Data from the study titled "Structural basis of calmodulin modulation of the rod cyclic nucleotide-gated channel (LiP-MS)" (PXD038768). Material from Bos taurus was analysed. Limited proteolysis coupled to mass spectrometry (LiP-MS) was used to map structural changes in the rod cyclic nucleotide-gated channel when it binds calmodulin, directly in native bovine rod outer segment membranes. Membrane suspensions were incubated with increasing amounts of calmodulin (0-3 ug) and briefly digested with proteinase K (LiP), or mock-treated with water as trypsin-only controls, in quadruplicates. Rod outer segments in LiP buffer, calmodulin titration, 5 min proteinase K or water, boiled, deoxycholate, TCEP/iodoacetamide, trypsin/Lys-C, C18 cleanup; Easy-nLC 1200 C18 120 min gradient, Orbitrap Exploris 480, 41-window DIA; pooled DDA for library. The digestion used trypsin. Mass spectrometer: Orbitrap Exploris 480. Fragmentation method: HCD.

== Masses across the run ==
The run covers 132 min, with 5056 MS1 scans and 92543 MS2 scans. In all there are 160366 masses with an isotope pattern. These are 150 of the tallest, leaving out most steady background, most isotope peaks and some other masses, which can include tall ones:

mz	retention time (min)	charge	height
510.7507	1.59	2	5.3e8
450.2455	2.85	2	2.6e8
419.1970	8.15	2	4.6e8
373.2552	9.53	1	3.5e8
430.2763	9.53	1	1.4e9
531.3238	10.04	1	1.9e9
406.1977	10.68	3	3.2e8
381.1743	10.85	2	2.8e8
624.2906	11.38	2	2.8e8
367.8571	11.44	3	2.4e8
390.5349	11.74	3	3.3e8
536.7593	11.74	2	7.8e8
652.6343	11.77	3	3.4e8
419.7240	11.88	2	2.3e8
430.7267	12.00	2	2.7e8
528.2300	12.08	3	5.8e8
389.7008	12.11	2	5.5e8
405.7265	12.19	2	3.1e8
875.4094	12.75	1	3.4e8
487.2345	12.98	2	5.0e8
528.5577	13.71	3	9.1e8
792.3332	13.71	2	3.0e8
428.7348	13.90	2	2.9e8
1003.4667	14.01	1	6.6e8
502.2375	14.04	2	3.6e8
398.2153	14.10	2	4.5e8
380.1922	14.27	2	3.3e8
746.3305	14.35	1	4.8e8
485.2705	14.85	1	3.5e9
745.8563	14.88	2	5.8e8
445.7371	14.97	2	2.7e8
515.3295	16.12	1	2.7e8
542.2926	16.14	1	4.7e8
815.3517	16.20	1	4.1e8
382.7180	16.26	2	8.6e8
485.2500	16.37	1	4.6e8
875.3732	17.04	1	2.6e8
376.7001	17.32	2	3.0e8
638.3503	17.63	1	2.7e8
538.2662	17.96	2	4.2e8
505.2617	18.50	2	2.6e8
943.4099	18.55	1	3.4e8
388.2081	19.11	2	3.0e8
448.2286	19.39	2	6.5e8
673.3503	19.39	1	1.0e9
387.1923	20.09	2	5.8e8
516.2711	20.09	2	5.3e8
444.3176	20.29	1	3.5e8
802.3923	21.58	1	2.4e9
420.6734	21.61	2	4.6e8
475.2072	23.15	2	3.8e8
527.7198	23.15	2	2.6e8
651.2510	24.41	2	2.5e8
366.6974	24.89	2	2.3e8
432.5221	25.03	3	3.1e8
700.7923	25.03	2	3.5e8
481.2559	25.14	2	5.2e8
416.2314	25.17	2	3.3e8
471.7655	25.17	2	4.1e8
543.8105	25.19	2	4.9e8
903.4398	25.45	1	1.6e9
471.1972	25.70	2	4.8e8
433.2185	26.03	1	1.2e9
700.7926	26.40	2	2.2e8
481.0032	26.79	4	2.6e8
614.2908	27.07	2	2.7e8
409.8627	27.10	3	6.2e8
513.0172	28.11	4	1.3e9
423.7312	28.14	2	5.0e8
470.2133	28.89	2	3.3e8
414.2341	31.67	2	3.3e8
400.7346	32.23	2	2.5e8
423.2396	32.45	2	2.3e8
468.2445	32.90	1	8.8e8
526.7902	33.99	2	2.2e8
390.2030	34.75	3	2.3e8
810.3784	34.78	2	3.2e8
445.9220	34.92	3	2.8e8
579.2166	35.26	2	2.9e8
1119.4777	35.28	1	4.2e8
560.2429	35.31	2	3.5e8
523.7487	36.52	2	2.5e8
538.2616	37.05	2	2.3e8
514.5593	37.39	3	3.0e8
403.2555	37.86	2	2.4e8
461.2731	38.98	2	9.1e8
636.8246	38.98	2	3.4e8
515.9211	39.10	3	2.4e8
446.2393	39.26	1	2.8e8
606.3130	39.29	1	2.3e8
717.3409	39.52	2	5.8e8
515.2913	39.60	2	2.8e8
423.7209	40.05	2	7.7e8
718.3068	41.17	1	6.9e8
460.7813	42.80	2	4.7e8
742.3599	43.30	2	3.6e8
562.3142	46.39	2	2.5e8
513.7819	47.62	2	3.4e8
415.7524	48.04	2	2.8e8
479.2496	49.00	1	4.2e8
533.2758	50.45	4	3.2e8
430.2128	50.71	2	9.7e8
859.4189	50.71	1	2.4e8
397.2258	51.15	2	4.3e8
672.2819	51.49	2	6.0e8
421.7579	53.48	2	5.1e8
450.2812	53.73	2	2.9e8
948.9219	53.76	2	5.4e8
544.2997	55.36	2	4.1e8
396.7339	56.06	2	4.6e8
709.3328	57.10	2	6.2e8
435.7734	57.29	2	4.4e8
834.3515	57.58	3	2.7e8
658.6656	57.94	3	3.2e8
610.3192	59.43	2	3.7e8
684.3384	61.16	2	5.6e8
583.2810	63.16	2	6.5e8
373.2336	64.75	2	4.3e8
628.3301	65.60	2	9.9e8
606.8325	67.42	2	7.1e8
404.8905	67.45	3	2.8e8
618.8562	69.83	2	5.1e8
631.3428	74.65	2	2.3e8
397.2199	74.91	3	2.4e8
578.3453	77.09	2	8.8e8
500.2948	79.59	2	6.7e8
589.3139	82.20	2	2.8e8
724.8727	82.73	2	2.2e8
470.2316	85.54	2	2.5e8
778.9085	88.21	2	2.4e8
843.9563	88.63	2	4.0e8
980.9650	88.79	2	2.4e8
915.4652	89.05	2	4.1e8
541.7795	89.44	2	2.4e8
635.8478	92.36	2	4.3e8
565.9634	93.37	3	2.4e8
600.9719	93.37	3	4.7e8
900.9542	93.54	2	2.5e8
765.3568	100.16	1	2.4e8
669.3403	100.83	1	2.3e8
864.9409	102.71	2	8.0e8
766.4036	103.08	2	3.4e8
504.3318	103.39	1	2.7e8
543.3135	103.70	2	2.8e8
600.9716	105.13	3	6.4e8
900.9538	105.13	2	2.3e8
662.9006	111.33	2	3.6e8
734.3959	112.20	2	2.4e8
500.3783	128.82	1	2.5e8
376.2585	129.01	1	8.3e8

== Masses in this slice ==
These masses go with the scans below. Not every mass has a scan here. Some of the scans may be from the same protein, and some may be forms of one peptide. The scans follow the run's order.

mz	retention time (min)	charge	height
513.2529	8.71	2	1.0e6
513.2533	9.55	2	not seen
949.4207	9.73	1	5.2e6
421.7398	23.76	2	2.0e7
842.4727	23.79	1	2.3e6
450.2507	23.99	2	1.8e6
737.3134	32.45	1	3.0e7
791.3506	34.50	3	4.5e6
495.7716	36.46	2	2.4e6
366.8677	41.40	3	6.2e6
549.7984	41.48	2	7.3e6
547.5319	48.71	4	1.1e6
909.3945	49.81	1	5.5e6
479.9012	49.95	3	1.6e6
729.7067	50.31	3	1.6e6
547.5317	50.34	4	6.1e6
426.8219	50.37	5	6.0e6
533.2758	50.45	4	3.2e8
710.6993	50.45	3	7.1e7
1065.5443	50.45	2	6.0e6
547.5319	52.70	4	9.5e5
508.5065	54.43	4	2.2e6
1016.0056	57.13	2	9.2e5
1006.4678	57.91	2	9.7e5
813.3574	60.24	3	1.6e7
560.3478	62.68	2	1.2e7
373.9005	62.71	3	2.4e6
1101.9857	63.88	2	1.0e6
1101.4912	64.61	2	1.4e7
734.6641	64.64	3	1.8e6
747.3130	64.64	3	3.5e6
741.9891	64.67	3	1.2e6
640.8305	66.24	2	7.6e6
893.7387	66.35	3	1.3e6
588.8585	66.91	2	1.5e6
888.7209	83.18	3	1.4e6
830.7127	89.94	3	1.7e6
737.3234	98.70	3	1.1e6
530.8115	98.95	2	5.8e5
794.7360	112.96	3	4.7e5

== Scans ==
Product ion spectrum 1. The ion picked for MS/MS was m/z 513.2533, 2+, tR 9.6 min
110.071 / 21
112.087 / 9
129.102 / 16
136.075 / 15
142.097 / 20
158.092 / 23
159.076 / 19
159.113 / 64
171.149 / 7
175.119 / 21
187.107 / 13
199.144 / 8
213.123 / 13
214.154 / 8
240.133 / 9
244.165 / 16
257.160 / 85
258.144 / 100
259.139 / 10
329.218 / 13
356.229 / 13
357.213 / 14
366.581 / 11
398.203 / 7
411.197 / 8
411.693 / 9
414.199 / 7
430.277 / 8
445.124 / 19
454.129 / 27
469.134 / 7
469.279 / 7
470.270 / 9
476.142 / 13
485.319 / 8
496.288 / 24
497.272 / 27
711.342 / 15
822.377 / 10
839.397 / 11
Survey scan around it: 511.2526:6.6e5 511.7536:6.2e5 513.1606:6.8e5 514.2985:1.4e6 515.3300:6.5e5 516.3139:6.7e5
Proposed sequence: SVQTDNHPK
Conf.: fair
From: Neurotrimin (NTM, Q58DA5) (or a close relative), if the peptide is right
Peak labels: [(110.07, "imm H"), (129.10, "y1-H2O"), (159.11, "a2"), (187.11, "b2"), (244.17, "y2"), (398.20, "b4-H2O"), (411.20, "y7-H2O²⁺"), (411.69, "y7-NH3²⁺"), (711.34, "y6"), (822.38, "y7-NH3"), (839.40, "y7")]

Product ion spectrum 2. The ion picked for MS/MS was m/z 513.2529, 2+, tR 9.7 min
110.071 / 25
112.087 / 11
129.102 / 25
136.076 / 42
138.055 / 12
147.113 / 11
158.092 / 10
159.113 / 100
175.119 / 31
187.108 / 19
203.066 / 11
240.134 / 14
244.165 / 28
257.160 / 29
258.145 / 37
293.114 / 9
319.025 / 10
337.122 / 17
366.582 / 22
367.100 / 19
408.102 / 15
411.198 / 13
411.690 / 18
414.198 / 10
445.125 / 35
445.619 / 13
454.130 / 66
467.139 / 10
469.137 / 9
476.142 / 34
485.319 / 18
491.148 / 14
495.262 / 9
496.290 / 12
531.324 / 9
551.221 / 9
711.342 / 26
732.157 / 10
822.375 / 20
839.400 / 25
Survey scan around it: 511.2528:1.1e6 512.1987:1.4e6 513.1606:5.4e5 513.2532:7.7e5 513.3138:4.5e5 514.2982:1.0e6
Proposed sequence: SVQTDNHPK
Conf.: firm
From: Neurotrimin (NTM, Q58DA5) (or a close relative)
Peak labels: [(110.07, "imm H"), (129.10, "y1-H2O"), (147.11, "y1"), (159.11, "a2"), (187.11, "b2"), (244.17, "y2"), (411.20, "y7-H2O²⁺"), (411.69, "y7-NH3²⁺"), (495.26, "y4"), (711.34, "y6"), (822.38, "y7-NH3"), (839.40, "y7")]

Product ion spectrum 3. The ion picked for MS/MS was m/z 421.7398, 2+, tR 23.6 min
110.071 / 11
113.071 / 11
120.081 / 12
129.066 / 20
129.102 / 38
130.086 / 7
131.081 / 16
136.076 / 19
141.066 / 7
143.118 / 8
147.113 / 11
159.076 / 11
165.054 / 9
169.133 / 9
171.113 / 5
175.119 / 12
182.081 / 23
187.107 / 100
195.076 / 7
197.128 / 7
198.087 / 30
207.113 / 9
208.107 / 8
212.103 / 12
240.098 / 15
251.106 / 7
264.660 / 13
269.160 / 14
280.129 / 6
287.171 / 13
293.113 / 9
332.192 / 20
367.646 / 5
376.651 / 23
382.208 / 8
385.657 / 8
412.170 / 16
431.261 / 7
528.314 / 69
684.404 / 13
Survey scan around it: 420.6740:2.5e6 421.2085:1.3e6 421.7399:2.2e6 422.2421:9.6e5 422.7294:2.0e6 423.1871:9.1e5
Proposed sequence: GTGVPVGQK
Conf.: firm
From: Neurotrimin (NTM, Q58DA5)
Peak labels: [(129.10, "y1-H2O"), (130.09, "y1-NH3"), (131.08, "a2"), (141.07, "b2-H2O"), (147.11, "y1"), (159.08, "b2"), (198.09, "b3-H2O"), (264.66, "y5²⁺"), (332.19, "y3"), (382.21, "internal-PVGQ"), (431.26, "y4"), (528.31, "y5"), (684.40, "y7")]

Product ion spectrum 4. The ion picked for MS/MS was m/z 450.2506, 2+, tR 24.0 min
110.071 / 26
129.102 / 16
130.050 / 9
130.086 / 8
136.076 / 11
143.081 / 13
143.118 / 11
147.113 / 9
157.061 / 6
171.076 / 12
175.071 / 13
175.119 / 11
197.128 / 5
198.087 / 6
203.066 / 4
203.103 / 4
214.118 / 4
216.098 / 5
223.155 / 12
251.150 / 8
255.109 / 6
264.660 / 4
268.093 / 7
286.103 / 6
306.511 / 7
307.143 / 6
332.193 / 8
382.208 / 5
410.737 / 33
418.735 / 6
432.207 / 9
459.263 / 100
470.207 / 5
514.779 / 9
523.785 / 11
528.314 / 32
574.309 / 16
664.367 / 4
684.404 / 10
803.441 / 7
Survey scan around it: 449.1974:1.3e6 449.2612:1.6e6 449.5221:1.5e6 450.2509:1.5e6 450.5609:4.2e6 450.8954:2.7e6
Compared with scan 3, this peptide measures about 57.02 Da heavier. Recurring here: scan 3's y1, y3, y5, y5²⁺ and y7. Shifted by that mass: that scan's b2 to 216.10.
Proposed sequence: (cam)-GTGVPVGQK
Conf.: fair
From: Neurotrimin (NTM, Q58DA5), if the peptide is right
Peak labels: [(129.10, "y1-H2O"), (130.09, "y1-NH3"), (147.11, "y1"), (198.09, "b2-H2O"), (216.10, "b2"), (255.11, "b3-H2O"), (264.66, "y5²⁺"), (332.19, "y3"), (528.31, "y5"), (684.40, "y7")]

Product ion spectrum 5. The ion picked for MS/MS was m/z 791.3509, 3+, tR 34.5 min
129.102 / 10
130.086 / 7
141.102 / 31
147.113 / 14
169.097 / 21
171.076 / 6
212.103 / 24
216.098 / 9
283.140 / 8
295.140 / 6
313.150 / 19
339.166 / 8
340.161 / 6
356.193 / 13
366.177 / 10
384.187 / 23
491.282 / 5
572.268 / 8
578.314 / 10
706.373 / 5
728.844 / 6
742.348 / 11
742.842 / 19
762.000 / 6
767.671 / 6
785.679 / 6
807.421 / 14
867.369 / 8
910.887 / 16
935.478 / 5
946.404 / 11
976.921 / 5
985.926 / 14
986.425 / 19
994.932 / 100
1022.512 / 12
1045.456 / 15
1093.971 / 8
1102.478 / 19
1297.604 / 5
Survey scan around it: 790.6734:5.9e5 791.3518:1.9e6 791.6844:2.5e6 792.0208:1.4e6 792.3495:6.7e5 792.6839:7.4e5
Proposed sequence: APNTPASGANGDGSMSQTQSGSTVK plus a sodium ion in place of a proton (+21.982 Da), site not determined
Conf.: good
From: Protease 1 (P15636, Achromobacter lyticus), a common contaminant
Peak labels: [(129.10, "y1-H2O"), (130.09, "y1-NH3"), (141.10, "a2"), (147.11, "y1"), (169.10, "b2"), (212.10, "internal-PN"), (216.10, "internal-NT"), (283.14, "b3"), (295.14, "internal-PNT-H2O"), (313.15, "internal-PNT"), (356.19, "a4"), (366.18, "b4-H2O"), (384.19, "b4"), (491.28, "y5"), (578.31, "y6"), (706.37, "y7"), (767.67, "y24³⁺"), (785.68, "p-NH3³⁺"), (807.42, "y8"), (867.37, "y18²⁺"), (910.89, "y19²⁺"), (935.48, "y9"), (946.40, "y20²⁺"), (985.93, "y21-H2O²⁺"), (986.43, "y21-NH3²⁺"), (994.93, "y21²⁺"), (1022.51, "y10"), (1045.46, "y22²⁺"), (1093.97, "y23-NH3²⁺"), (1102.48, "y23²⁺"), (1297.60, "y13")]

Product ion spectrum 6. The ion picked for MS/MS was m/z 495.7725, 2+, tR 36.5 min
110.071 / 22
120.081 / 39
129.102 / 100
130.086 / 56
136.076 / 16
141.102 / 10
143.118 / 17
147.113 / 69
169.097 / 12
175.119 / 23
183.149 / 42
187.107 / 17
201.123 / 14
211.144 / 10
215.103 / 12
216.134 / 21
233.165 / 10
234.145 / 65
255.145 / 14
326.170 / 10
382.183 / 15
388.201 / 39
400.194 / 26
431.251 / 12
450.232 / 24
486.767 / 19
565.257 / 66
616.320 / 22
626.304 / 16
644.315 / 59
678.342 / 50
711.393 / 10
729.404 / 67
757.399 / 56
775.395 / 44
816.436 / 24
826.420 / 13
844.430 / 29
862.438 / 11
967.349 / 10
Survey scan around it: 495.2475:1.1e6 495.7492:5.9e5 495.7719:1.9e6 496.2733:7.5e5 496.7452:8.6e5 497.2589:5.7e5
Proposed sequence: ENRPFLSK
Conf.: firm
From: Neurotrimin (NTM, Q58DA5)
Peak labels: [(120.08, "imm F"), (129.10, "y1-H2O"), (130.09, "y1-NH3"), (147.11, "y1"), (201.12, "internal-LS"), (216.13, "y2-H2O"), (234.15, "y2"), (382.18, "b3-H2O"), (400.19, "b3"), (431.25, "y7²⁺"), (486.77, "p-H2O²⁺"), (616.32, "a5"), (626.30, "b5-H2O"), (644.32, "b5"), (729.40, "a6"), (757.40, "b6"), (816.44, "a7"), (826.42, "b7-H2O"), (844.43, "b7")]

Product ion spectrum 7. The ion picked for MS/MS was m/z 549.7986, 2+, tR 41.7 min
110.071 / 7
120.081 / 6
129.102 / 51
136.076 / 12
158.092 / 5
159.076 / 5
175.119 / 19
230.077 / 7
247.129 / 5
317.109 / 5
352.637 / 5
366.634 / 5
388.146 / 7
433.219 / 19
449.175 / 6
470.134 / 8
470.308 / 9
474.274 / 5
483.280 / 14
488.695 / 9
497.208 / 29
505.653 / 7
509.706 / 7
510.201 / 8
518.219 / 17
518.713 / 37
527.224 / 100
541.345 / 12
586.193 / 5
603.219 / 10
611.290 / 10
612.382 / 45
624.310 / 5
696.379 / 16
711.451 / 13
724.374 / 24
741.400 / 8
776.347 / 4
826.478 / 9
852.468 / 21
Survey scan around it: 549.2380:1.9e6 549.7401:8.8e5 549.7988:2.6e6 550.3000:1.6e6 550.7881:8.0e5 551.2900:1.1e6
Proposed sequence: ASNDVAAPVVR
Conf.: firm
From: Neurotrimin (NTM, Q58DA5)
Peak labels: [(158.09, "y1-NH3"), (159.08, "b2"), (175.12, "y1"), (317.11, "internal-SND"), (388.15, "b4"), (470.31, "y4"), (541.35, "y5"), (612.38, "y6"), (711.45, "y7"), (826.48, "y8")]

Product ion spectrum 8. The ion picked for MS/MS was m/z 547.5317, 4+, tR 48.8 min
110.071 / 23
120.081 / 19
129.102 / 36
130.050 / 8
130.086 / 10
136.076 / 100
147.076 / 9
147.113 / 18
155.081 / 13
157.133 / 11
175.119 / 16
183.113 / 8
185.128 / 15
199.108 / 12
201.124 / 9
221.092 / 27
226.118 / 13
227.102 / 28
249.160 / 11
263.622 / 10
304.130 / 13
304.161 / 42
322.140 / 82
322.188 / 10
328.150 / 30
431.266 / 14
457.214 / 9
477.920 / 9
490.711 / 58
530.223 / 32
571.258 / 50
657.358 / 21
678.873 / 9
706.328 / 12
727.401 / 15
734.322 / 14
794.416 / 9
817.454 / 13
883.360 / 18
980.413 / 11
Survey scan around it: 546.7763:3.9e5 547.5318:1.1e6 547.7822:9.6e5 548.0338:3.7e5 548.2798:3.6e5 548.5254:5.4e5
Proposed sequence: (cam)-RDQNYPGAIAIHHPNVAEK
Conf.: speculative
From: Protease 1 (P15636, Achromobacter lyticus), a common contaminant, if the peptide is right
Peak labels: [(110.07, "imm H"), (129.10, "y1-H2O"), (130.09, "y1-NH3"), (136.08, "imm Y"), (147.11, "y1"), (226.12, "internal-PGA"), (322.19, "internal-AIH"), (457.21, "b3"), (571.26, "b4"), (657.36, "y6"), (678.87, "y13²⁺"), (706.33, "a5"), (727.40, "y14²⁺"), (734.32, "b5"), (794.42, "y7")]

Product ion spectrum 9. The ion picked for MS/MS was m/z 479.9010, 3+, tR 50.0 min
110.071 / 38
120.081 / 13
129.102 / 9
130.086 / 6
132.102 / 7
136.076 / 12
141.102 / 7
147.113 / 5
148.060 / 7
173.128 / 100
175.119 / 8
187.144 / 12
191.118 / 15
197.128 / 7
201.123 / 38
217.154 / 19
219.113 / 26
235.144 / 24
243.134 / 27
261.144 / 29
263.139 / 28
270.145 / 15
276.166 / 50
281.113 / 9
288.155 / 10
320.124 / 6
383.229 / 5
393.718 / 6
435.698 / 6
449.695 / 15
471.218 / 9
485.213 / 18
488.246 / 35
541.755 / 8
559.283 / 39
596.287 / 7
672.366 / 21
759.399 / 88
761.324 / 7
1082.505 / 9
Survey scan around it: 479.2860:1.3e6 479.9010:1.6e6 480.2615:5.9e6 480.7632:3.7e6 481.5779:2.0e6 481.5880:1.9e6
Proposed sequence: RTDLC(cam)DHALHIS
Conf.: tentative
From: Canopy 2 homolog (Zebrafish) (CNPY2, Q1LZ72), if the peptide is right
Peak labels: [(110.07, "imm H"), (201.12, "y2-H2O"), (235.14, "y4²⁺"), (449.70, "b7²⁺"), (485.21, "b8²⁺"), (541.76, "b9²⁺"), (761.32, "b6"), (1082.51, "b9")]

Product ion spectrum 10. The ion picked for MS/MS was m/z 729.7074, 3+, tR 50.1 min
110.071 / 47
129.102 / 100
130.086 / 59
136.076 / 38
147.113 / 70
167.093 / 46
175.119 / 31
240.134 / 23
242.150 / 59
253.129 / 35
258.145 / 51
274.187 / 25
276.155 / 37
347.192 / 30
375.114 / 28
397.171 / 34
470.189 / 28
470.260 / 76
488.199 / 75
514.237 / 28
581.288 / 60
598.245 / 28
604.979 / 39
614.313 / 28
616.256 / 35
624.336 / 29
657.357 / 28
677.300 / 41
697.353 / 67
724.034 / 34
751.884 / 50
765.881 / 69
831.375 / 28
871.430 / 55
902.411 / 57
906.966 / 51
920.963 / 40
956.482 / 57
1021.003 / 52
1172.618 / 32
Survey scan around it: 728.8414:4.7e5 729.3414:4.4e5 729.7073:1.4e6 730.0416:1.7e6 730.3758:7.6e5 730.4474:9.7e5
Proposed sequence: RDQNYPGAIAIH(cam)HPNVAEK
Conf.: fair
From: Protease 1 (P15636, Achromobacter lyticus), a common contaminant, if the peptide is right
Peak labels: [(110.07, "imm H"), (129.10, "y1-H2O"), (130.09, "y1-NH3"), (136.08, "imm Y"), (147.11, "y1"), (242.15, "internal-GAI"), (258.15, "y2-H2O"), (276.16, "y2"), (347.19, "y3"), (514.24, "b4"), (657.36, "y6"), (677.30, "b5"), (697.35, "b12²⁺"), (724.03, "p-NH3³⁺"), (765.88, "b13²⁺"), (831.38, "b7"), (871.43, "b15²⁺"), (902.41, "b8"), (920.96, "b16²⁺"), (956.48, "b17²⁺"), (1021.00, "b18²⁺"), (1172.62, "y10")]

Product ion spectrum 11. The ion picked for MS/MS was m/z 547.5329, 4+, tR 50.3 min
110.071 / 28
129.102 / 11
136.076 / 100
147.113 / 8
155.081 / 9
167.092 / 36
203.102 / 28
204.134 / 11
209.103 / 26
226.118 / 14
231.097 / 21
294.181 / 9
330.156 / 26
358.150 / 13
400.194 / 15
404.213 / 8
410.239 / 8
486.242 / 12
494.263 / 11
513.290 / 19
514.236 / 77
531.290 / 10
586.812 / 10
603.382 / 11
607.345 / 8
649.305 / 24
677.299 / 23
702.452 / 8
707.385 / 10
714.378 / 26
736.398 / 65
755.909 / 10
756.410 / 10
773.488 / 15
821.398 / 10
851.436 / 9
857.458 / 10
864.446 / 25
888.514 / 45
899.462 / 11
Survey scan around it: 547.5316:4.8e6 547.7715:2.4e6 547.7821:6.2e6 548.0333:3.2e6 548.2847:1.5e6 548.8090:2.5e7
Proposed sequence: RDQNYPGAIAIHHPNVAE(cam)K
Conf.: fair
From: Protease 1 (P15636, Achromobacter lyticus), a common contaminant, if the peptide is right
Peak labels: [(110.07, "imm H"), (129.10, "y1-H2O"), (136.08, "imm Y"), (147.11, "y1"), (155.08, "internal-PG"), (167.09, "y2²⁺"), (226.12, "internal-PGA"), (400.19, "b3"), (404.21, "y3"), (410.24, "internal-PGAIA"), (486.24, "y8-NH3²⁺"), (514.24, "b4"), (586.81, "y10²⁺"), (649.31, "a5"), (677.30, "b5"), (707.39, "y13²⁺"), (714.38, "y6"), (755.91, "y14²⁺"), (756.41, "y14²⁺ M+1"), (851.44, "y7")]

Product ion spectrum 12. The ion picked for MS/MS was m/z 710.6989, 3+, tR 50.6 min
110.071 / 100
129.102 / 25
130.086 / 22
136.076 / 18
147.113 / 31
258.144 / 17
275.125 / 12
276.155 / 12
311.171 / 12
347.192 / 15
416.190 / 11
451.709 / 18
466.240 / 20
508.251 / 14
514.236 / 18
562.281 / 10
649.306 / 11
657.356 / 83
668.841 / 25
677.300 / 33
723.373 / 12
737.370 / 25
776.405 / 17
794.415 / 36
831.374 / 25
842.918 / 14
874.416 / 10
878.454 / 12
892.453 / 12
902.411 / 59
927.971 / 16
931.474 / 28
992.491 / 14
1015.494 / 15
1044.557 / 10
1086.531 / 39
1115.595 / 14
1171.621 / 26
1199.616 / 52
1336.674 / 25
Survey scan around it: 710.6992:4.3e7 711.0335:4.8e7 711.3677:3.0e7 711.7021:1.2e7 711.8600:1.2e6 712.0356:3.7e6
Proposed sequence: RDQNYPGAIAIHHPNVAEK
Conf.: firm
From: Protease 1 (P15636, Achromobacter lyticus), a common contaminant
Peak labels: [(110.07, "imm H"), (129.10, "y1-H2O"), (130.09, "y1-NH3"), (136.08, "imm Y"), (147.11, "y1"), (258.14, "y2-H2O"), (275.13, "internal-HH"), (276.16, "y2"), (311.17, "internal-PNV"), (347.19, "y3"), (416.19, "b7²⁺"), (451.71, "b8²⁺"), (466.24, "y8²⁺"), (508.25, "b9²⁺"), (514.24, "b4"), (649.31, "a5"), (657.36, "y6"), (668.84, "b12²⁺"), (677.30, "b5"), (737.37, "b13²⁺"), (776.41, "y7-H2O"), (794.42, "y7"), (831.37, "b7"), (842.92, "b15²⁺"), (874.42, "a8"), (892.45, "b16²⁺"), (902.41, "b8"), (927.97, "b17²⁺"), (931.47, "y8"), (992.49, "b18²⁺"), (1015.49, "b9"), (1044.56, "y9"), (1086.53, "b10"), (1115.60, "y10"), (1171.62, "a11"), (1199.62, "b11"), (1336.67, "b12")]

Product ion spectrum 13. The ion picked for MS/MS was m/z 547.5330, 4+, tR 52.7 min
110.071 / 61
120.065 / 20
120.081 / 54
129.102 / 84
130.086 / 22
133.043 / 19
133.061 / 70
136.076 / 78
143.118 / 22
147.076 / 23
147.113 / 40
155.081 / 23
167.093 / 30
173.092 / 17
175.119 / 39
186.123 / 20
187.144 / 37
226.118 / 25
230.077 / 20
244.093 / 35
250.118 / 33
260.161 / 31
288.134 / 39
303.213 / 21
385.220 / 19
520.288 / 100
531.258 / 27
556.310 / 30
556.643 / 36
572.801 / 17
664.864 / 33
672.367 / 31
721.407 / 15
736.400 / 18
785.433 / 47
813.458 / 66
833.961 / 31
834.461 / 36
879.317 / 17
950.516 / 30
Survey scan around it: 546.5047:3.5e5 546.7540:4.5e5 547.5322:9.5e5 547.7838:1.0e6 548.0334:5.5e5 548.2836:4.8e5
Proposed sequence: DQNYPGAIAIH(cam)HPNVAEKR
Conf.: fair
Next best: DQNYPGAIAIHH(cam)PNVAEKR, speculative
Same sequence; the site is what is uncertain.
From: Protease 1 (P15636, Achromobacter lyticus), a common contaminant, if the peptide is right
Peak labels (top candidate): [(110.07, "imm H"), (136.08, "imm Y"), (175.12, "y1"), (226.12, "internal-PGA"), (244.09, "b2"), (303.21, "y2"), (556.31, "y15³⁺"), (556.64, "y15³⁺ M+1"), (572.80, "y9²⁺"), (664.86, "y11²⁺"), (721.41, "y12²⁺"), (785.43, "y14²⁺"), (813.46, "y7"), (833.96, "y15²⁺"), (834.46, "y15²⁺ M+1"), (950.52, "y8")]

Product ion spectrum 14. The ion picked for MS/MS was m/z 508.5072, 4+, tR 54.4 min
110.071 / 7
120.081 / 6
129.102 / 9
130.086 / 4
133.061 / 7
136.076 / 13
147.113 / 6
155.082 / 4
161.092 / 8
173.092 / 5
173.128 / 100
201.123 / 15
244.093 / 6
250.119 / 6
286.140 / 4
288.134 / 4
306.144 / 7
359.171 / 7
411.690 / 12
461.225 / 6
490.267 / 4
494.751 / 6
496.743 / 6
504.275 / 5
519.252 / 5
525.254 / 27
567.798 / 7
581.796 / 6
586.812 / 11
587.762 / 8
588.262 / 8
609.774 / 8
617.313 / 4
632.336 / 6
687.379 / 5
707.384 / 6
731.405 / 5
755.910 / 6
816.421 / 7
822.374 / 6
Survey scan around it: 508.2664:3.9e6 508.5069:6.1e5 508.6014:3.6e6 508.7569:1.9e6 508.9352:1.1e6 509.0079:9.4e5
Proposed sequence: DQNYPGAIAIHH(cam)PNVAEK
Conf.: speculative
Next best: DQNYPGAIAIH(cam)HPNVAEK, speculative
Same sequence; the site is what is uncertain.
From: Protease 1 (P15636, Achromobacter lyticus), a common contaminant, if the peptide is right
Peak labels (top candidate): [(110.07, "imm H"), (129.10, "y1-H2O"), (130.09, "y1-NH3"), (136.08, "imm Y"), (147.11, "y1"), (244.09, "b2"), (494.75, "y8²⁺"), (504.28, "y14³⁺"), (586.81, "y10²⁺"), (707.38, "y13²⁺"), (755.91, "y14²⁺")]

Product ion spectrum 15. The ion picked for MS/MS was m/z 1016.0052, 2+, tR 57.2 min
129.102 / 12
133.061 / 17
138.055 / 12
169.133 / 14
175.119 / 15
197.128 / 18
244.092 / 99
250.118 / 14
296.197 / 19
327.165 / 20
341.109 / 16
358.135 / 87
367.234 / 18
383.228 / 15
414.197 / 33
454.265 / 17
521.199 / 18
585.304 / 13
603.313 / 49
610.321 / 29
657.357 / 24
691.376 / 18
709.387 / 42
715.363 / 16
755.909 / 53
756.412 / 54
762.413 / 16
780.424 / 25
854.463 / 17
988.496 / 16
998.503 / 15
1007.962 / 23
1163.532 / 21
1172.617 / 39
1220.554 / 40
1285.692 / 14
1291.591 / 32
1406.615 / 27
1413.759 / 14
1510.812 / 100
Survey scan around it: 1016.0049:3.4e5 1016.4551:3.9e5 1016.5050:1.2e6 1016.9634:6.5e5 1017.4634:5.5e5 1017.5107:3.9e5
Proposed sequence: DQNYPGAIAIHH(cam)PNVAEK
Conf.: speculative
Next best: DQNYPGAIAIH(cam)HPNVAEK, speculative
Same sequence; the site is what is uncertain.
From: Protease 1 (P15636, Achromobacter lyticus), a common contaminant, if the peptide is right
Peak labels (top candidate): [(129.10, "y1-H2O"), (244.09, "b2"), (341.11, "b3-NH3"), (358.14, "b3"), (414.20, "internal-NVAE"), (521.20, "b4"), (657.36, "y6"), (755.91, "y14²⁺"), (756.41, "y14²⁺ M+1"), (988.50, "y8"), (1172.62, "y10"), (1285.69, "y11"), (1413.76, "y13"), (1510.81, "y14")]

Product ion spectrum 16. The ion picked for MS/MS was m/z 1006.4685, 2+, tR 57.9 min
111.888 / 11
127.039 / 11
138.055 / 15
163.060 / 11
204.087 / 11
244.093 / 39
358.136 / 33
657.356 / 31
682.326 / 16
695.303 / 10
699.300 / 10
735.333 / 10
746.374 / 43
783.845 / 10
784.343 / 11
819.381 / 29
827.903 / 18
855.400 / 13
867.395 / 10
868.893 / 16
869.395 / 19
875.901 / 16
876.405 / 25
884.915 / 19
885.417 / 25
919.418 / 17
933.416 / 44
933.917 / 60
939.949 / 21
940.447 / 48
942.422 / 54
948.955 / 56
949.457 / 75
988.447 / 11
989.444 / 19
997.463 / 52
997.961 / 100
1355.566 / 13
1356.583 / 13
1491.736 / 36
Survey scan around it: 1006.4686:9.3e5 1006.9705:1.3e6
Proposed sequence: none found

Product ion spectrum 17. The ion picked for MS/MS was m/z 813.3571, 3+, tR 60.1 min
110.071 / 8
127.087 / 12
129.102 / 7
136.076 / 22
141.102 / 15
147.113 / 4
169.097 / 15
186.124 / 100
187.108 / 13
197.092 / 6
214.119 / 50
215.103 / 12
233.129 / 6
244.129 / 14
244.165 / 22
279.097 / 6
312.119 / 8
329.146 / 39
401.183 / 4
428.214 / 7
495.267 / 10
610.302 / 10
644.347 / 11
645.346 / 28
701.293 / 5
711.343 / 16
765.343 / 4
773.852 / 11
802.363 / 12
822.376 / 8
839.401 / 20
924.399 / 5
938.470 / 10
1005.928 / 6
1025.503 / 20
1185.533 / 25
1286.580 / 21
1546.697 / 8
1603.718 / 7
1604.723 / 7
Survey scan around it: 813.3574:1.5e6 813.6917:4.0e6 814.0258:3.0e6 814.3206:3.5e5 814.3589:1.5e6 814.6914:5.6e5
Against scan 2, the neutral mass is about 1412.56 Da heavier. Recurring here: that scan's y1, y2, y4, y6 and y7.
Proposed sequence: NVDVYDEGPYTC(cam)SVQTDNHPK
Conf.: firm
From: Neurotrimin (NTM, Q58DA5) (or a close relative)
Peak labels: [(110.07, "imm H"), (129.10, "y1-H2O"), (136.08, "imm Y"), (147.11, "y1"), (169.10, "internal-SV-H2O"), (186.12, "a2"), (187.11, "internal-SV"), (197.09, "b2-NH3"), (214.12, "b2"), (215.10, "internal-VD"), (244.17, "y2"), (279.10, "internal-YD"), (312.12, "b3-NH3"), (329.15, "b3"), (428.21, "b4"), (495.27, "y4"), (711.34, "y6"), (765.34, "y13-NH3²⁺"), (773.85, "y13²⁺"), (802.36, "y14²⁺"), (822.38, "y7-NH3"), (839.40, "y7"), (924.40, "y16²⁺"), (938.47, "y8"), (1005.93, "y17²⁺"), (1025.50, "y9"), (1185.53, "y10"), (1286.58, "y11"), (1546.70, "y13"), (1603.72, "y14"), (1604.72, "y14 M+1")]

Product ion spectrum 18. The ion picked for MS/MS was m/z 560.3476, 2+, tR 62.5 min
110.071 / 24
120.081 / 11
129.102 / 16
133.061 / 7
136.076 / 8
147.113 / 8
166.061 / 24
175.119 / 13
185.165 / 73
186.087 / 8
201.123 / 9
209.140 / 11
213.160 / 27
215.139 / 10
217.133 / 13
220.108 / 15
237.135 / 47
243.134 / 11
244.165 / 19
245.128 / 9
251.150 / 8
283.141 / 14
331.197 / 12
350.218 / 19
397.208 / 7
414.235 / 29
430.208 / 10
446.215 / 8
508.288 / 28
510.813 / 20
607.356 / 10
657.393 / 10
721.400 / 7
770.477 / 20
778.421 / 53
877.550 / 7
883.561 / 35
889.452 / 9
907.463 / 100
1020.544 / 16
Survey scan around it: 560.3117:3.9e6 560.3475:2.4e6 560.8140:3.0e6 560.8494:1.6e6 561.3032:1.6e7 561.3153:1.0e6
Proposed sequence: VHLIVQVSPK
Conf.: firm
From: Neurotrimin (NTM, Q58DA5)
Peak labels: [(110.07, "imm H"), (129.10, "y1-H2O"), (147.11, "y1"), (209.14, "a2"), (237.14, "b2"), (244.17, "y2"), (331.20, "y3"), (350.22, "b3"), (414.24, "internal-VQVS"), (510.81, "y9²⁺"), (657.39, "y6"), (770.48, "y7"), (883.56, "y8")]

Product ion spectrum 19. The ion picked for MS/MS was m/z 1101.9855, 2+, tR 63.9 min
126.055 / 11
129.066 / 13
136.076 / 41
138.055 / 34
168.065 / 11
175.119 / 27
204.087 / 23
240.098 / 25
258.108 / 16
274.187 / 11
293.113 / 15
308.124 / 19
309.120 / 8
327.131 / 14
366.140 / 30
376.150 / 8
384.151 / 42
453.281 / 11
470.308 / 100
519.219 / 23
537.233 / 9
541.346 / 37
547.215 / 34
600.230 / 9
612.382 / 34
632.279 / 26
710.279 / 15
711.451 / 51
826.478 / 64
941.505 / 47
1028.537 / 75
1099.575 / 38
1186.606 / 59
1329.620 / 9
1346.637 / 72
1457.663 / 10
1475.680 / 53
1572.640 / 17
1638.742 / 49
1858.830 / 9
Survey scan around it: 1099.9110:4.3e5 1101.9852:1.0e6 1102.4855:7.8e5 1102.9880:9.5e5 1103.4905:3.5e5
Relative to scan 7, the neutral mass is about 1104.37 Da heavier. Recurring here: that scan's y1, y4, y5, y6, y7 and y8.
Proposed sequence: EQSGYYEC(cam)SASN(deam)DVAAPVVR
Conf.: firm
From: Neurotrimin (NTM, Q58DA5)
Peak labels: [(136.08, "imm Y"), (175.12, "y1"), (240.10, "b2-H2O"), (258.11, "b2"), (274.19, "y2"), (293.11, "internal-YE"), (308.12, "internal-SGY"), (327.13, "b3-H2O"), (384.15, "b4-H2O"), (453.28, "y4-NH3"), (470.31, "y4"), (541.35, "y5"), (547.22, "b5-H2O"), (612.38, "y6"), (710.28, "b6-H2O"), (711.45, "y7"), (826.48, "y8"), (941.51, "y9"), (1028.54, "y10"), (1099.58, "y11"), (1186.61, "y12"), (1329.62, "y13-NH3"), (1346.64, "y13"), (1457.66, "y14-H2O"), (1475.68, "y14"), (1638.74, "y15"), (1858.83, "y17")]

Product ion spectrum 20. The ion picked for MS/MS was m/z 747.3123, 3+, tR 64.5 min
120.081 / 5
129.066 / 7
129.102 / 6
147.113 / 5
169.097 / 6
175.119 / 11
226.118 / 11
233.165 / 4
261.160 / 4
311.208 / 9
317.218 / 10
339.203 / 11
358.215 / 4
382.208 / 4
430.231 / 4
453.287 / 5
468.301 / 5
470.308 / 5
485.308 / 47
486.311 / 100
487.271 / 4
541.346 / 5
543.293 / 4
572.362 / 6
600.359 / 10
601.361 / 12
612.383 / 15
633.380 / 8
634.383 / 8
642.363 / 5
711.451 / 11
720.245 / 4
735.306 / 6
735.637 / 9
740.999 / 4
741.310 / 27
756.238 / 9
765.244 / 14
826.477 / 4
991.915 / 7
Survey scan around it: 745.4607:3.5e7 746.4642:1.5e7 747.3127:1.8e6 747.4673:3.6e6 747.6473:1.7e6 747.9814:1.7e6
Proposed sequence: EQSGYYEC(cam)SASNDVAAPVVR, carrying a calcium ion in place of two protons (+37.947 Da) at an undetermined site
Conf.: tentative
From: Neurotrimin (NTM, Q58DA5), if the peptide is right
Peak labels: [(175.12, "y1"), (339.20, "internal-VAAP"), (470.31, "y4"), (541.35, "y5"), (612.38, "y6"), (711.45, "y7"), (741.31, "p-H2O³⁺"), (826.48, "y8"), (991.92, "y18²⁺")]

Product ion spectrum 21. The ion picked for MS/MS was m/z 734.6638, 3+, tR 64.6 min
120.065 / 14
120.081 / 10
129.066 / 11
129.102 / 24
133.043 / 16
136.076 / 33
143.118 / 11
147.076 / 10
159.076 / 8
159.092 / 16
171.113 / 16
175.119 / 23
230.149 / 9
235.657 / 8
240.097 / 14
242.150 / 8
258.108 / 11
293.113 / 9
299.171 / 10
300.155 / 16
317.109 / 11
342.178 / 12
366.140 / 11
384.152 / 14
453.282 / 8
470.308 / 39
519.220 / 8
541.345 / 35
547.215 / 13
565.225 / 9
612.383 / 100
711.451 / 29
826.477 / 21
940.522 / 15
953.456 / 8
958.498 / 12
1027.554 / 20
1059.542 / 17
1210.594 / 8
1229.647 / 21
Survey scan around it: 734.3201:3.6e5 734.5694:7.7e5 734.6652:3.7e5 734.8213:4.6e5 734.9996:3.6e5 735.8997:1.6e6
Relative to scan 19, this peptide measures about 0.99 Da lighter. Shared peaks include scan 19's b2, y1, y4, y5, y6, y7 and y8. Shifted by that mass: that scan's y9 to 940.52, y10 to 1027.55.
Proposed sequence: EQSGYYEC(cam)SASNDVAAPVVR
Conf.: firm
From: Neurotrimin (NTM, Q58DA5)
Peak labels: [(133.04, "imm C(cam)"), (136.08, "imm Y"), (143.12, "internal-VA-CO"), (159.08, "internal-SA"), (171.11, "internal-VA"), (175.12, "y1"), (235.66, "y4²⁺"), (240.10, "b2-H2O"), (242.15, "internal-VAA"), (258.11, "b2"), (293.11, "internal-YE"), (317.11, "internal-SND"), (384.15, "b4-H2O"), (453.28, "y4-NH3"), (470.31, "y4"), (541.35, "y5"), (547.22, "b5-H2O"), (565.23, "b5"), (612.38, "y6"), (711.45, "y7"), (826.48, "y8"), (940.52, "y9"), (1027.55, "y10")]

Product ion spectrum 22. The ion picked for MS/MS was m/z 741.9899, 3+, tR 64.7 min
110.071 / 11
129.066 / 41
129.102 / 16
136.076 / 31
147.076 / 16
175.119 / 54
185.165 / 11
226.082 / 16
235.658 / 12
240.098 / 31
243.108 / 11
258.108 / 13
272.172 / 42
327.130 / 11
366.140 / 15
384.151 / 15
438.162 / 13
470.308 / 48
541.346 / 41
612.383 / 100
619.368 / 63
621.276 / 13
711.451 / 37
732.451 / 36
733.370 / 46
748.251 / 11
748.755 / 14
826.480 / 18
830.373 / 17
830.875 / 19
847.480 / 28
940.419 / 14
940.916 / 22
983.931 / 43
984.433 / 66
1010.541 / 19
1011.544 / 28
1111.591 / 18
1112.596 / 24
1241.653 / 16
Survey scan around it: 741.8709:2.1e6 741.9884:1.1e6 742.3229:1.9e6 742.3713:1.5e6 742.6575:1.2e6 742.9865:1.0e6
Proposed sequence: EQSGYYEC(cam)SASNDVAAPVVR with a sodium ion in place of a proton (+21.982 Da); the site is not settled
Conf.: tentative
From: Neurotrimin (NTM, Q58DA5), if the peptide is right
Peak labels: [(136.08, "imm Y"), (175.12, "y1"), (235.66, "y4²⁺"), (240.10, "b2-H2O"), (258.11, "b2"), (327.13, "b3-H2O"), (384.15, "b4-H2O"), (470.31, "y4"), (541.35, "y5"), (612.38, "y6"), (711.45, "y7"), (826.48, "y8"), (830.37, "y15²⁺"), (830.88, "y15²⁺ M+1"), (940.42, "y17²⁺"), (940.92, "y17²⁺ M+1"), (983.93, "y18²⁺"), (984.43, "y18²⁺ M+1")]

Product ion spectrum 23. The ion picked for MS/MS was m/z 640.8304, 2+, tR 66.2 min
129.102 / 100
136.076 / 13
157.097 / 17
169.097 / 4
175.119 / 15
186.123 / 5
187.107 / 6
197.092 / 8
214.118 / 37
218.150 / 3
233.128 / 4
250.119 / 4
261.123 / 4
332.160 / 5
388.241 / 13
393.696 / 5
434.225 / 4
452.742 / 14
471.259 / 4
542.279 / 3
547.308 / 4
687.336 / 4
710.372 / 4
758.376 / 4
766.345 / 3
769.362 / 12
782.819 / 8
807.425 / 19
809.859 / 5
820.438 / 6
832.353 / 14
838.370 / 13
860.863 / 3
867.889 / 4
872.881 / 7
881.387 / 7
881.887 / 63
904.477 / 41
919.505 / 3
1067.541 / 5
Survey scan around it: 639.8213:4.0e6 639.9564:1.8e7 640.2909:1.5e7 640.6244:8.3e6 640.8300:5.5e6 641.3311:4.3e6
Proposed sequence: VNYPPYISEAK
Conf.: firm
From: Neurotrimin (NTM, Q58DA5)
Peak labels: [(129.10, "y1-H2O"), (136.08, "imm Y"), (186.12, "a2"), (197.09, "b2-NH3"), (214.12, "b2"), (218.15, "y2"), (434.23, "y4"), (452.74, "y8²⁺"), (471.26, "internal-PPYI"), (547.31, "y5"), (687.34, "internal-PPYISE"), (710.37, "y6"), (807.43, "y7"), (904.48, "y8"), (1067.54, "y9")]

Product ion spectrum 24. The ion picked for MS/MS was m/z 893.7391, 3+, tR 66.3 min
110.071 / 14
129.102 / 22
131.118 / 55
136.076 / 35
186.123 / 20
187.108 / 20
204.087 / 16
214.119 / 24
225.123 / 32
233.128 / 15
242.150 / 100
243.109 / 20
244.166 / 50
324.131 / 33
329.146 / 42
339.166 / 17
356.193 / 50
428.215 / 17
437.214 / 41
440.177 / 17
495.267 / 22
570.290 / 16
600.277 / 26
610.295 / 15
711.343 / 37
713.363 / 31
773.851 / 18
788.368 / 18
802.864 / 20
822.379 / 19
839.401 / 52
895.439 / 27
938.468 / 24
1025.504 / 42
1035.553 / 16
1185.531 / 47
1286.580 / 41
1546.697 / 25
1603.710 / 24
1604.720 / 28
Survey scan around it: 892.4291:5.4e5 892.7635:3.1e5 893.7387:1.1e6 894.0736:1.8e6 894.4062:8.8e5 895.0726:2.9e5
Relative to scan 17, this peptide measures about 241.15 Da heavier. The peaks in common include that scan's y7, y8, y9, y10, y11, y13, y13²⁺ and y14. Shifted by that mass: that scan's b3 to 570.29 (b5 here).
Proposed sequence: IQNVDVYDEGPYTC(cam)SVQTDNHPK
Conf.: firm
From: Neurotrimin (NTM, Q58DA5) (or a close relative)
Peak labels: [(110.07, "imm H"), (129.10, "y1-H2O"), (136.08, "imm Y"), (186.12, "internal-NV-CO"), (187.11, "internal-SV"), (214.12, "internal-NV"), (225.12, "b2-NH3"), (242.15, "b2"), (243.11, "internal-QN"), (244.17, "y2"), (329.15, "internal-NVD"), (339.17, "b3-NH3"), (356.19, "b3"), (428.22, "internal-NVDV"), (495.27, "y4"), (570.29, "b5"), (610.30, "y5"), (711.34, "y6"), (773.85, "y13²⁺"), (822.38, "y7-NH3"), (839.40, "y7"), (938.47, "y8"), (1025.50, "y9"), (1185.53, "y10"), (1286.58, "y11"), (1546.70, "y13"), (1603.71, "y14"), (1604.72, "y14 M+1")]

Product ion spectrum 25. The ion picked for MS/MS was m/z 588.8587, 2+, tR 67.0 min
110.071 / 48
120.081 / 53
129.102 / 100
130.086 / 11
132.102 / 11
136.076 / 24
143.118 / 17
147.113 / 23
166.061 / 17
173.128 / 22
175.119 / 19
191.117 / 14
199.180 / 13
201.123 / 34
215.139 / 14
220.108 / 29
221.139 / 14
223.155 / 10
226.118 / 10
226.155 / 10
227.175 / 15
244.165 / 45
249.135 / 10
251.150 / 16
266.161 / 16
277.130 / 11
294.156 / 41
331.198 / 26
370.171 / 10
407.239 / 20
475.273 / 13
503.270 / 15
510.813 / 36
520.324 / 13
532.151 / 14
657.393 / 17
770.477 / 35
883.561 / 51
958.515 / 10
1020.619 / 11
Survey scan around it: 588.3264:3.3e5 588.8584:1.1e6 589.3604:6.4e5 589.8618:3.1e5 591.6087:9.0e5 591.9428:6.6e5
Compared with scan 18, the neutral mass is about 57.02 Da heavier. The peaks in common include scan 18's y1, y2, y3, y6, y7, y8 and y9²⁺. Shifted by that mass: that scan's b2 to 294.16, b3 to 407.24.
Proposed sequence: (cam)-VHLIVQVSPK
Conf.: good
From: Neurotrimin (NTM, Q58DA5)
Peak labels: [(110.07, "imm H"), (129.10, "a1"), (130.09, "y1-NH3"), (147.11, "y1"), (199.18, "internal-LI-CO"), (223.16, "internal-HL-CO"), (226.16, "y2-H2O"), (227.18, "internal-LI"), (244.17, "y2"), (251.15, "internal-HL"), (266.16, "a2"), (294.16, "b2"), (331.20, "y3"), (407.24, "b3"), (510.81, "y9²⁺"), (520.32, "b4"), (657.39, "y6"), (770.48, "y7"), (883.56, "y8"), (1020.62, "y9")]

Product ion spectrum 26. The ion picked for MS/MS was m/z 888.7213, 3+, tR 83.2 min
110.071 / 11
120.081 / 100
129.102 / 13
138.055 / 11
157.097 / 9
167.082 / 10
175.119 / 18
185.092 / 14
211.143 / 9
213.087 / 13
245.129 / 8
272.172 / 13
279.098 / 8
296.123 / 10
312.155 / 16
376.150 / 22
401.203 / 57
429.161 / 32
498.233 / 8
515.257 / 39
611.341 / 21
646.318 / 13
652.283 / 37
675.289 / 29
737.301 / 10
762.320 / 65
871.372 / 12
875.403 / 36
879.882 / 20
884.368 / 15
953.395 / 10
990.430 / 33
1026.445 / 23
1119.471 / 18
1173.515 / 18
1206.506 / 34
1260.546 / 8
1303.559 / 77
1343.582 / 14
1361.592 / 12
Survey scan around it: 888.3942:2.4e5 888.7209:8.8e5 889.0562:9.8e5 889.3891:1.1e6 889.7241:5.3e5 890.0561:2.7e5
Proposed sequence: AAFPLHDC(cam)NFSTPSEDLSC(cam)PNER
Conf.: firm
From: Anoctamin (ANO6, A0AAA9TAV4)
Peak labels: [(110.07, "imm H"), (120.08, "imm F"), (157.10, "internal-PS-CO"), (167.08, "internal-PS-H2O"), (175.12, "y1"), (185.09, "internal-PS"), (211.14, "internal-PL"), (245.13, "internal-FP"), (429.16, "internal-PSED"), (498.23, "y4-NH3"), (515.26, "y4"), (652.28, "y11²⁺"), (675.29, "y5"), (737.30, "internal-PLHDC(cam)N"), (762.32, "y6"), (875.40, "y7"), (990.43, "y8"), (1026.45, "b9"), (1119.47, "y9"), (1173.52, "b10"), (1206.51, "y10"), (1260.55, "b11"), (1303.56, "y11"), (1343.58, "b12-H2O"), (1361.59, "b12")]

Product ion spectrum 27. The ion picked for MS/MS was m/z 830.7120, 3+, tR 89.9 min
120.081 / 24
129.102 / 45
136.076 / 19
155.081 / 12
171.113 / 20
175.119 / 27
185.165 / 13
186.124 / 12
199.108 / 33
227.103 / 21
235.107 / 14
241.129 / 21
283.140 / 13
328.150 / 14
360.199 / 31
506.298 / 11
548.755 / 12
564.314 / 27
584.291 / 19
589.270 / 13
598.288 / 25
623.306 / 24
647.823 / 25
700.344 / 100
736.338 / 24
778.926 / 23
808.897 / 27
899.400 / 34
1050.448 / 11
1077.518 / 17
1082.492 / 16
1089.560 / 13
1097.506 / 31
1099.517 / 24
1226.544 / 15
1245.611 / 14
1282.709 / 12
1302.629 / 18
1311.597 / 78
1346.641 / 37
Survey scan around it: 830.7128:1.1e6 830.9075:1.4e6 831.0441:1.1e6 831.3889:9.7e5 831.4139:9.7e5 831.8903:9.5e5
Proposed sequence: TPEFEEFNGKPDSLYFNDGQR
Conf.: good
From: Anoctamin (ANO6, A0AAA9TAV4)
Peak labels: [(120.08, "imm F"), (136.08, "imm Y"), (171.11, "a2"), (175.12, "y1"), (199.11, "b2"), (328.15, "b3"), (360.20, "y3"), (589.27, "y5"), (736.34, "y6"), (899.40, "y7"), (1082.49, "y9-NH3"), (1099.52, "y9"), (1311.60, "y11")]

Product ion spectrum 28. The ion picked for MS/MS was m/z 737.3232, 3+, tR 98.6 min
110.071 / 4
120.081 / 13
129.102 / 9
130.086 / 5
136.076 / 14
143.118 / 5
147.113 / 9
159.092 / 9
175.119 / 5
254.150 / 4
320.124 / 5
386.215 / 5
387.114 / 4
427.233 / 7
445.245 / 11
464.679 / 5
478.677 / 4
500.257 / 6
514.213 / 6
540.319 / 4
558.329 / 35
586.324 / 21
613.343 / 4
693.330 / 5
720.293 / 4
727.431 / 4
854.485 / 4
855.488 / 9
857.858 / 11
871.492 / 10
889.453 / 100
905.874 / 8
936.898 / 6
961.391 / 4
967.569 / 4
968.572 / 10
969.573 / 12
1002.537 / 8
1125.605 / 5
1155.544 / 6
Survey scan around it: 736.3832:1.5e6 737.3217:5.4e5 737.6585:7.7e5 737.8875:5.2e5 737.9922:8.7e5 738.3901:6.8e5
Proposed sequence: GTLQC(cam)EASAVPSAEFQWYK with a calcium ion in place of two protons (+37.947 Da) (unlocalised)
Conf.: tentative
From: Neurotrimin (NTM, Q58DA5), if the peptide is right
Peak labels: [(120.08, "imm F"), (129.10, "y1-H2O"), (130.09, "y1-NH3"), (136.08, "imm Y"), (147.11, "y1"), (159.09, "imm W"), (254.15, "b3-H2O"), (905.87, "y15²⁺"), (961.39, "y16-NH3²⁺"), (1155.54, "y9")]

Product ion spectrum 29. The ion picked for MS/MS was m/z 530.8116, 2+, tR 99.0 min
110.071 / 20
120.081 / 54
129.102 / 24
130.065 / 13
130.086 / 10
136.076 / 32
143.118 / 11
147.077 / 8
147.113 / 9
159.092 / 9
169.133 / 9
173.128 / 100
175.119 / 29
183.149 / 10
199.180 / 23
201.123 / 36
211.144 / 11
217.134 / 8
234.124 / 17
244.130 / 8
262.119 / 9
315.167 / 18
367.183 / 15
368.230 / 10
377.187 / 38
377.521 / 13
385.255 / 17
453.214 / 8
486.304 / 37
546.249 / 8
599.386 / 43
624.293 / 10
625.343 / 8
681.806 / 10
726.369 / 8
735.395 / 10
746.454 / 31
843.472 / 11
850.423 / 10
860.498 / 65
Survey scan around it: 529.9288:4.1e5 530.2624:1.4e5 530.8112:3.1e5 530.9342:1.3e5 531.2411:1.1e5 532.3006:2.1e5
Proposed sequence: SINFLTPLR
Conf.: firm
From: Endophilin-B2 (SH3GLB2, Q08DK5)
Peak labels: [(120.08, "imm F"), (173.13, "a2"), (175.12, "y1"), (183.15, "internal-PL-CO"), (201.12, "b2"), (211.14, "internal-PL"), (234.12, "internal-NF-CO"), (262.12, "internal-NF"), (315.17, "b3"), (368.23, "y3-NH3"), (385.26, "y3"), (486.30, "y4"), (599.39, "y5"), (746.45, "y6"), (843.47, "y7-NH3"), (860.50, "y7")]

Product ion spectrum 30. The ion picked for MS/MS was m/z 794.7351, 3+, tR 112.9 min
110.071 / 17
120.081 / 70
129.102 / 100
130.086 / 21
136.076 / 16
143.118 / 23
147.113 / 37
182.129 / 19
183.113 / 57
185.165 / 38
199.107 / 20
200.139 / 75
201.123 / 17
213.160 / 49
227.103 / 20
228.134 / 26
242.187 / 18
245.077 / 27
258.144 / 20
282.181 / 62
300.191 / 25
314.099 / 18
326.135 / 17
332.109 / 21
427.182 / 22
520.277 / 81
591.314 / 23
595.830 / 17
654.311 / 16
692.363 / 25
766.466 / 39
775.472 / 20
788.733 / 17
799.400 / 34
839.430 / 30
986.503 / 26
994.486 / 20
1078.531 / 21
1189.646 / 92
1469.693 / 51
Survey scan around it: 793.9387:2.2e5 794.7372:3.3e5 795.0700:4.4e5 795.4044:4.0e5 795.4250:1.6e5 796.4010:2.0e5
Proposed sequence: QVDESIIKPEQEFFTAPFEK
Conf.: good
From: Anoctamin (ANO6, A0AAA9TAV4)
Peak labels: [(120.08, "imm F"), (129.10, "y1-H2O"), (130.09, "y1-NH3"), (147.11, "y1"), (183.11, "internal-SI-H2O"), (199.11, "internal-PE-CO"), (200.14, "a2"), (201.12, "internal-SI"), (227.10, "internal-PE"), (228.13, "b2"), (242.19, "internal-IK"), (245.08, "internal-DE"), (258.14, "y2-H2O"), (314.10, "internal-DES-H2O"), (326.14, "b3-NH3"), (332.11, "internal-DES"), (520.28, "y4"), (591.31, "y5"), (654.31, "b6-H2O"), (692.36, "y6"), (788.73, "p-H2O³⁺"), (799.40, "y13²⁺"), (839.43, "y7"), (986.50, "y8"), (1469.69, "y12")]

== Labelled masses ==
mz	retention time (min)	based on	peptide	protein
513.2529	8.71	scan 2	SVQTDNHPK	NTM (or a close relative)
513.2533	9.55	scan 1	SVQTDNHPK (uncertain)	NTM (or a close relative), if the peptide is right
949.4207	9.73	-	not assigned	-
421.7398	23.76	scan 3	GTGVPVGQK	NTM
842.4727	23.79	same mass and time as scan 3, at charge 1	GTGVPVGQK	NTM
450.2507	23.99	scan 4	(cam)-GTGVPVGQK (uncertain)	NTM, if the peptide is right
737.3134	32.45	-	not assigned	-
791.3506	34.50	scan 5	APNTPASGANGDGSMSQTQSGSTVK and a sodium ion in place of a proton (+21.982 Da), position not fixed by the fragments	Protease 1 (P15636) of Achromobacter lyticus, a contaminant
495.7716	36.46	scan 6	ENRPFLSK	NTM
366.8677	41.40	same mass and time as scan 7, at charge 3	ASNDVAAPVVR	NTM
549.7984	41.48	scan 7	ASNDVAAPVVR	NTM
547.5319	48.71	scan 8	(cam)-RDQNYPGAIAIHHPNVAEK (only a guess)	Protease 1 (P15636) of Achromobacter lyticus, a contaminant, if the peptide is right
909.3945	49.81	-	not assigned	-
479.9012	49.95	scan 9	RTDLC(cam)DHALHIS (uncertain)	CNPY2, if the peptide is right
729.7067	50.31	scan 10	RDQNYPGAIAIH(cam)HPNVAEK (uncertain)	Protease 1 (P15636) of Achromobacter lyticus, a contaminant, if the peptide is right
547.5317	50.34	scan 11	RDQNYPGAIAIHHPNVAE(cam)K (uncertain)	Protease 1 (P15636) of Achromobacter lyticus, a contaminant, if the peptide is right
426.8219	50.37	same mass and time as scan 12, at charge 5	RDQNYPGAIAIHHPNVAEK	Protease 1 (P15636) of Achromobacter lyticus, a contaminant
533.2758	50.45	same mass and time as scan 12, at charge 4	RDQNYPGAIAIHHPNVAEK	Protease 1 (P15636) of Achromobacter lyticus, a contaminant
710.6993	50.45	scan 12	RDQNYPGAIAIHHPNVAEK	Protease 1 (P15636) of Achromobacter lyticus, a contaminant
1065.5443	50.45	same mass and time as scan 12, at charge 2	RDQNYPGAIAIHHPNVAEK	Protease 1 (P15636) of Achromobacter lyticus, a contaminant
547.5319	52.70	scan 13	DQNYPGAIAIH(cam)HPNVAEKR (uncertain)	Protease 1 (P15636) of Achromobacter lyticus, a contaminant, if the peptide is right
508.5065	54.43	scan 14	DQNYPGAIAIHH(cam)PNVAEK (only a guess)	Protease 1 (P15636) of Achromobacter lyticus, a contaminant, if the peptide is right
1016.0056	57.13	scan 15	DQNYPGAIAIHH(cam)PNVAEK (only a guess)	Protease 1 (P15636) of Achromobacter lyticus, a contaminant, if the peptide is right
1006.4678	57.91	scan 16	not assigned	-
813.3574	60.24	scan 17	NVDVYDEGPYTC(cam)SVQTDNHPK	NTM (or a close relative)
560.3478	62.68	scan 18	VHLIVQVSPK	NTM
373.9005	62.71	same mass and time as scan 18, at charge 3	VHLIVQVSPK	NTM
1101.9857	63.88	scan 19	EQSGYYEC(cam)SASN(deam)DVAAPVVR	NTM
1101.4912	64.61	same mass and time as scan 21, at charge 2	EQSGYYEC(cam)SASNDVAAPVVR	NTM
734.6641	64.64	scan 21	EQSGYYEC(cam)SASNDVAAPVVR	NTM
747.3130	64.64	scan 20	EQSGYYEC(cam)SASNDVAAPVVR + a calcium ion in place of two protons (+37.947 Da) (site open) (only a guess)	NTM, if the peptide is right
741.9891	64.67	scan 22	EQSGYYEC(cam)SASNDVAAPVVR + a sodium ion in place of a proton (+21.982 Da) (site open) (only a guess)	NTM, if the peptide is right
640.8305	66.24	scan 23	VNYPPYISEAK	NTM
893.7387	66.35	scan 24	IQNVDVYDEGPYTC(cam)SVQTDNHPK	NTM (or a close relative)
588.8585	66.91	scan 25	(cam)-VHLIVQVSPK	NTM
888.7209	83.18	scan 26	AAFPLHDC(cam)NFSTPSEDLSC(cam)PNER	ANO6
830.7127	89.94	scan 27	TPEFEEFNGKPDSLYFNDGQR	ANO6
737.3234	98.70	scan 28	GTLQC(cam)EASAVPSAEFQWYK with a calcium ion in place of two protons (+37.947 Da) (unlocalised) (only a guess)	NTM, if the peptide is right
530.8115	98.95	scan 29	SINFLTPLR	SH3GLB2
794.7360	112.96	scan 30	QVDESIIKPEQEFFTAPFEK	ANO6

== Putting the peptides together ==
- Scans 2, 3, 6, 7, 17, 18, 19, 21, 23, 24 and 25: 9 peptides of Neurotrimin (NTM, Q58DA5). These scans cover residues 102-124, 128-137, 194-213, 219-238 and 272-279 of its 345 residues. 3 of the peptides could also come from a close relative. Scans 1, 4, 20, 22 and 28 may belong here too.
- Scans 5 and 12: 2 peptides of Protease 1 (P15636, Achromobacter lyticus), a common contaminant. These scans cover residues 287-311 and 342-360 of its 653 residues. Scans 8, 10, 11, 13, 14 and 15 may belong here too.
- Scans 26, 27 and 30: 3 peptides of Anoctamin (ANO6, A0AAA9TAV4). These scans cover residues 68-88, 190-209 and 264-286 of its 931 residues.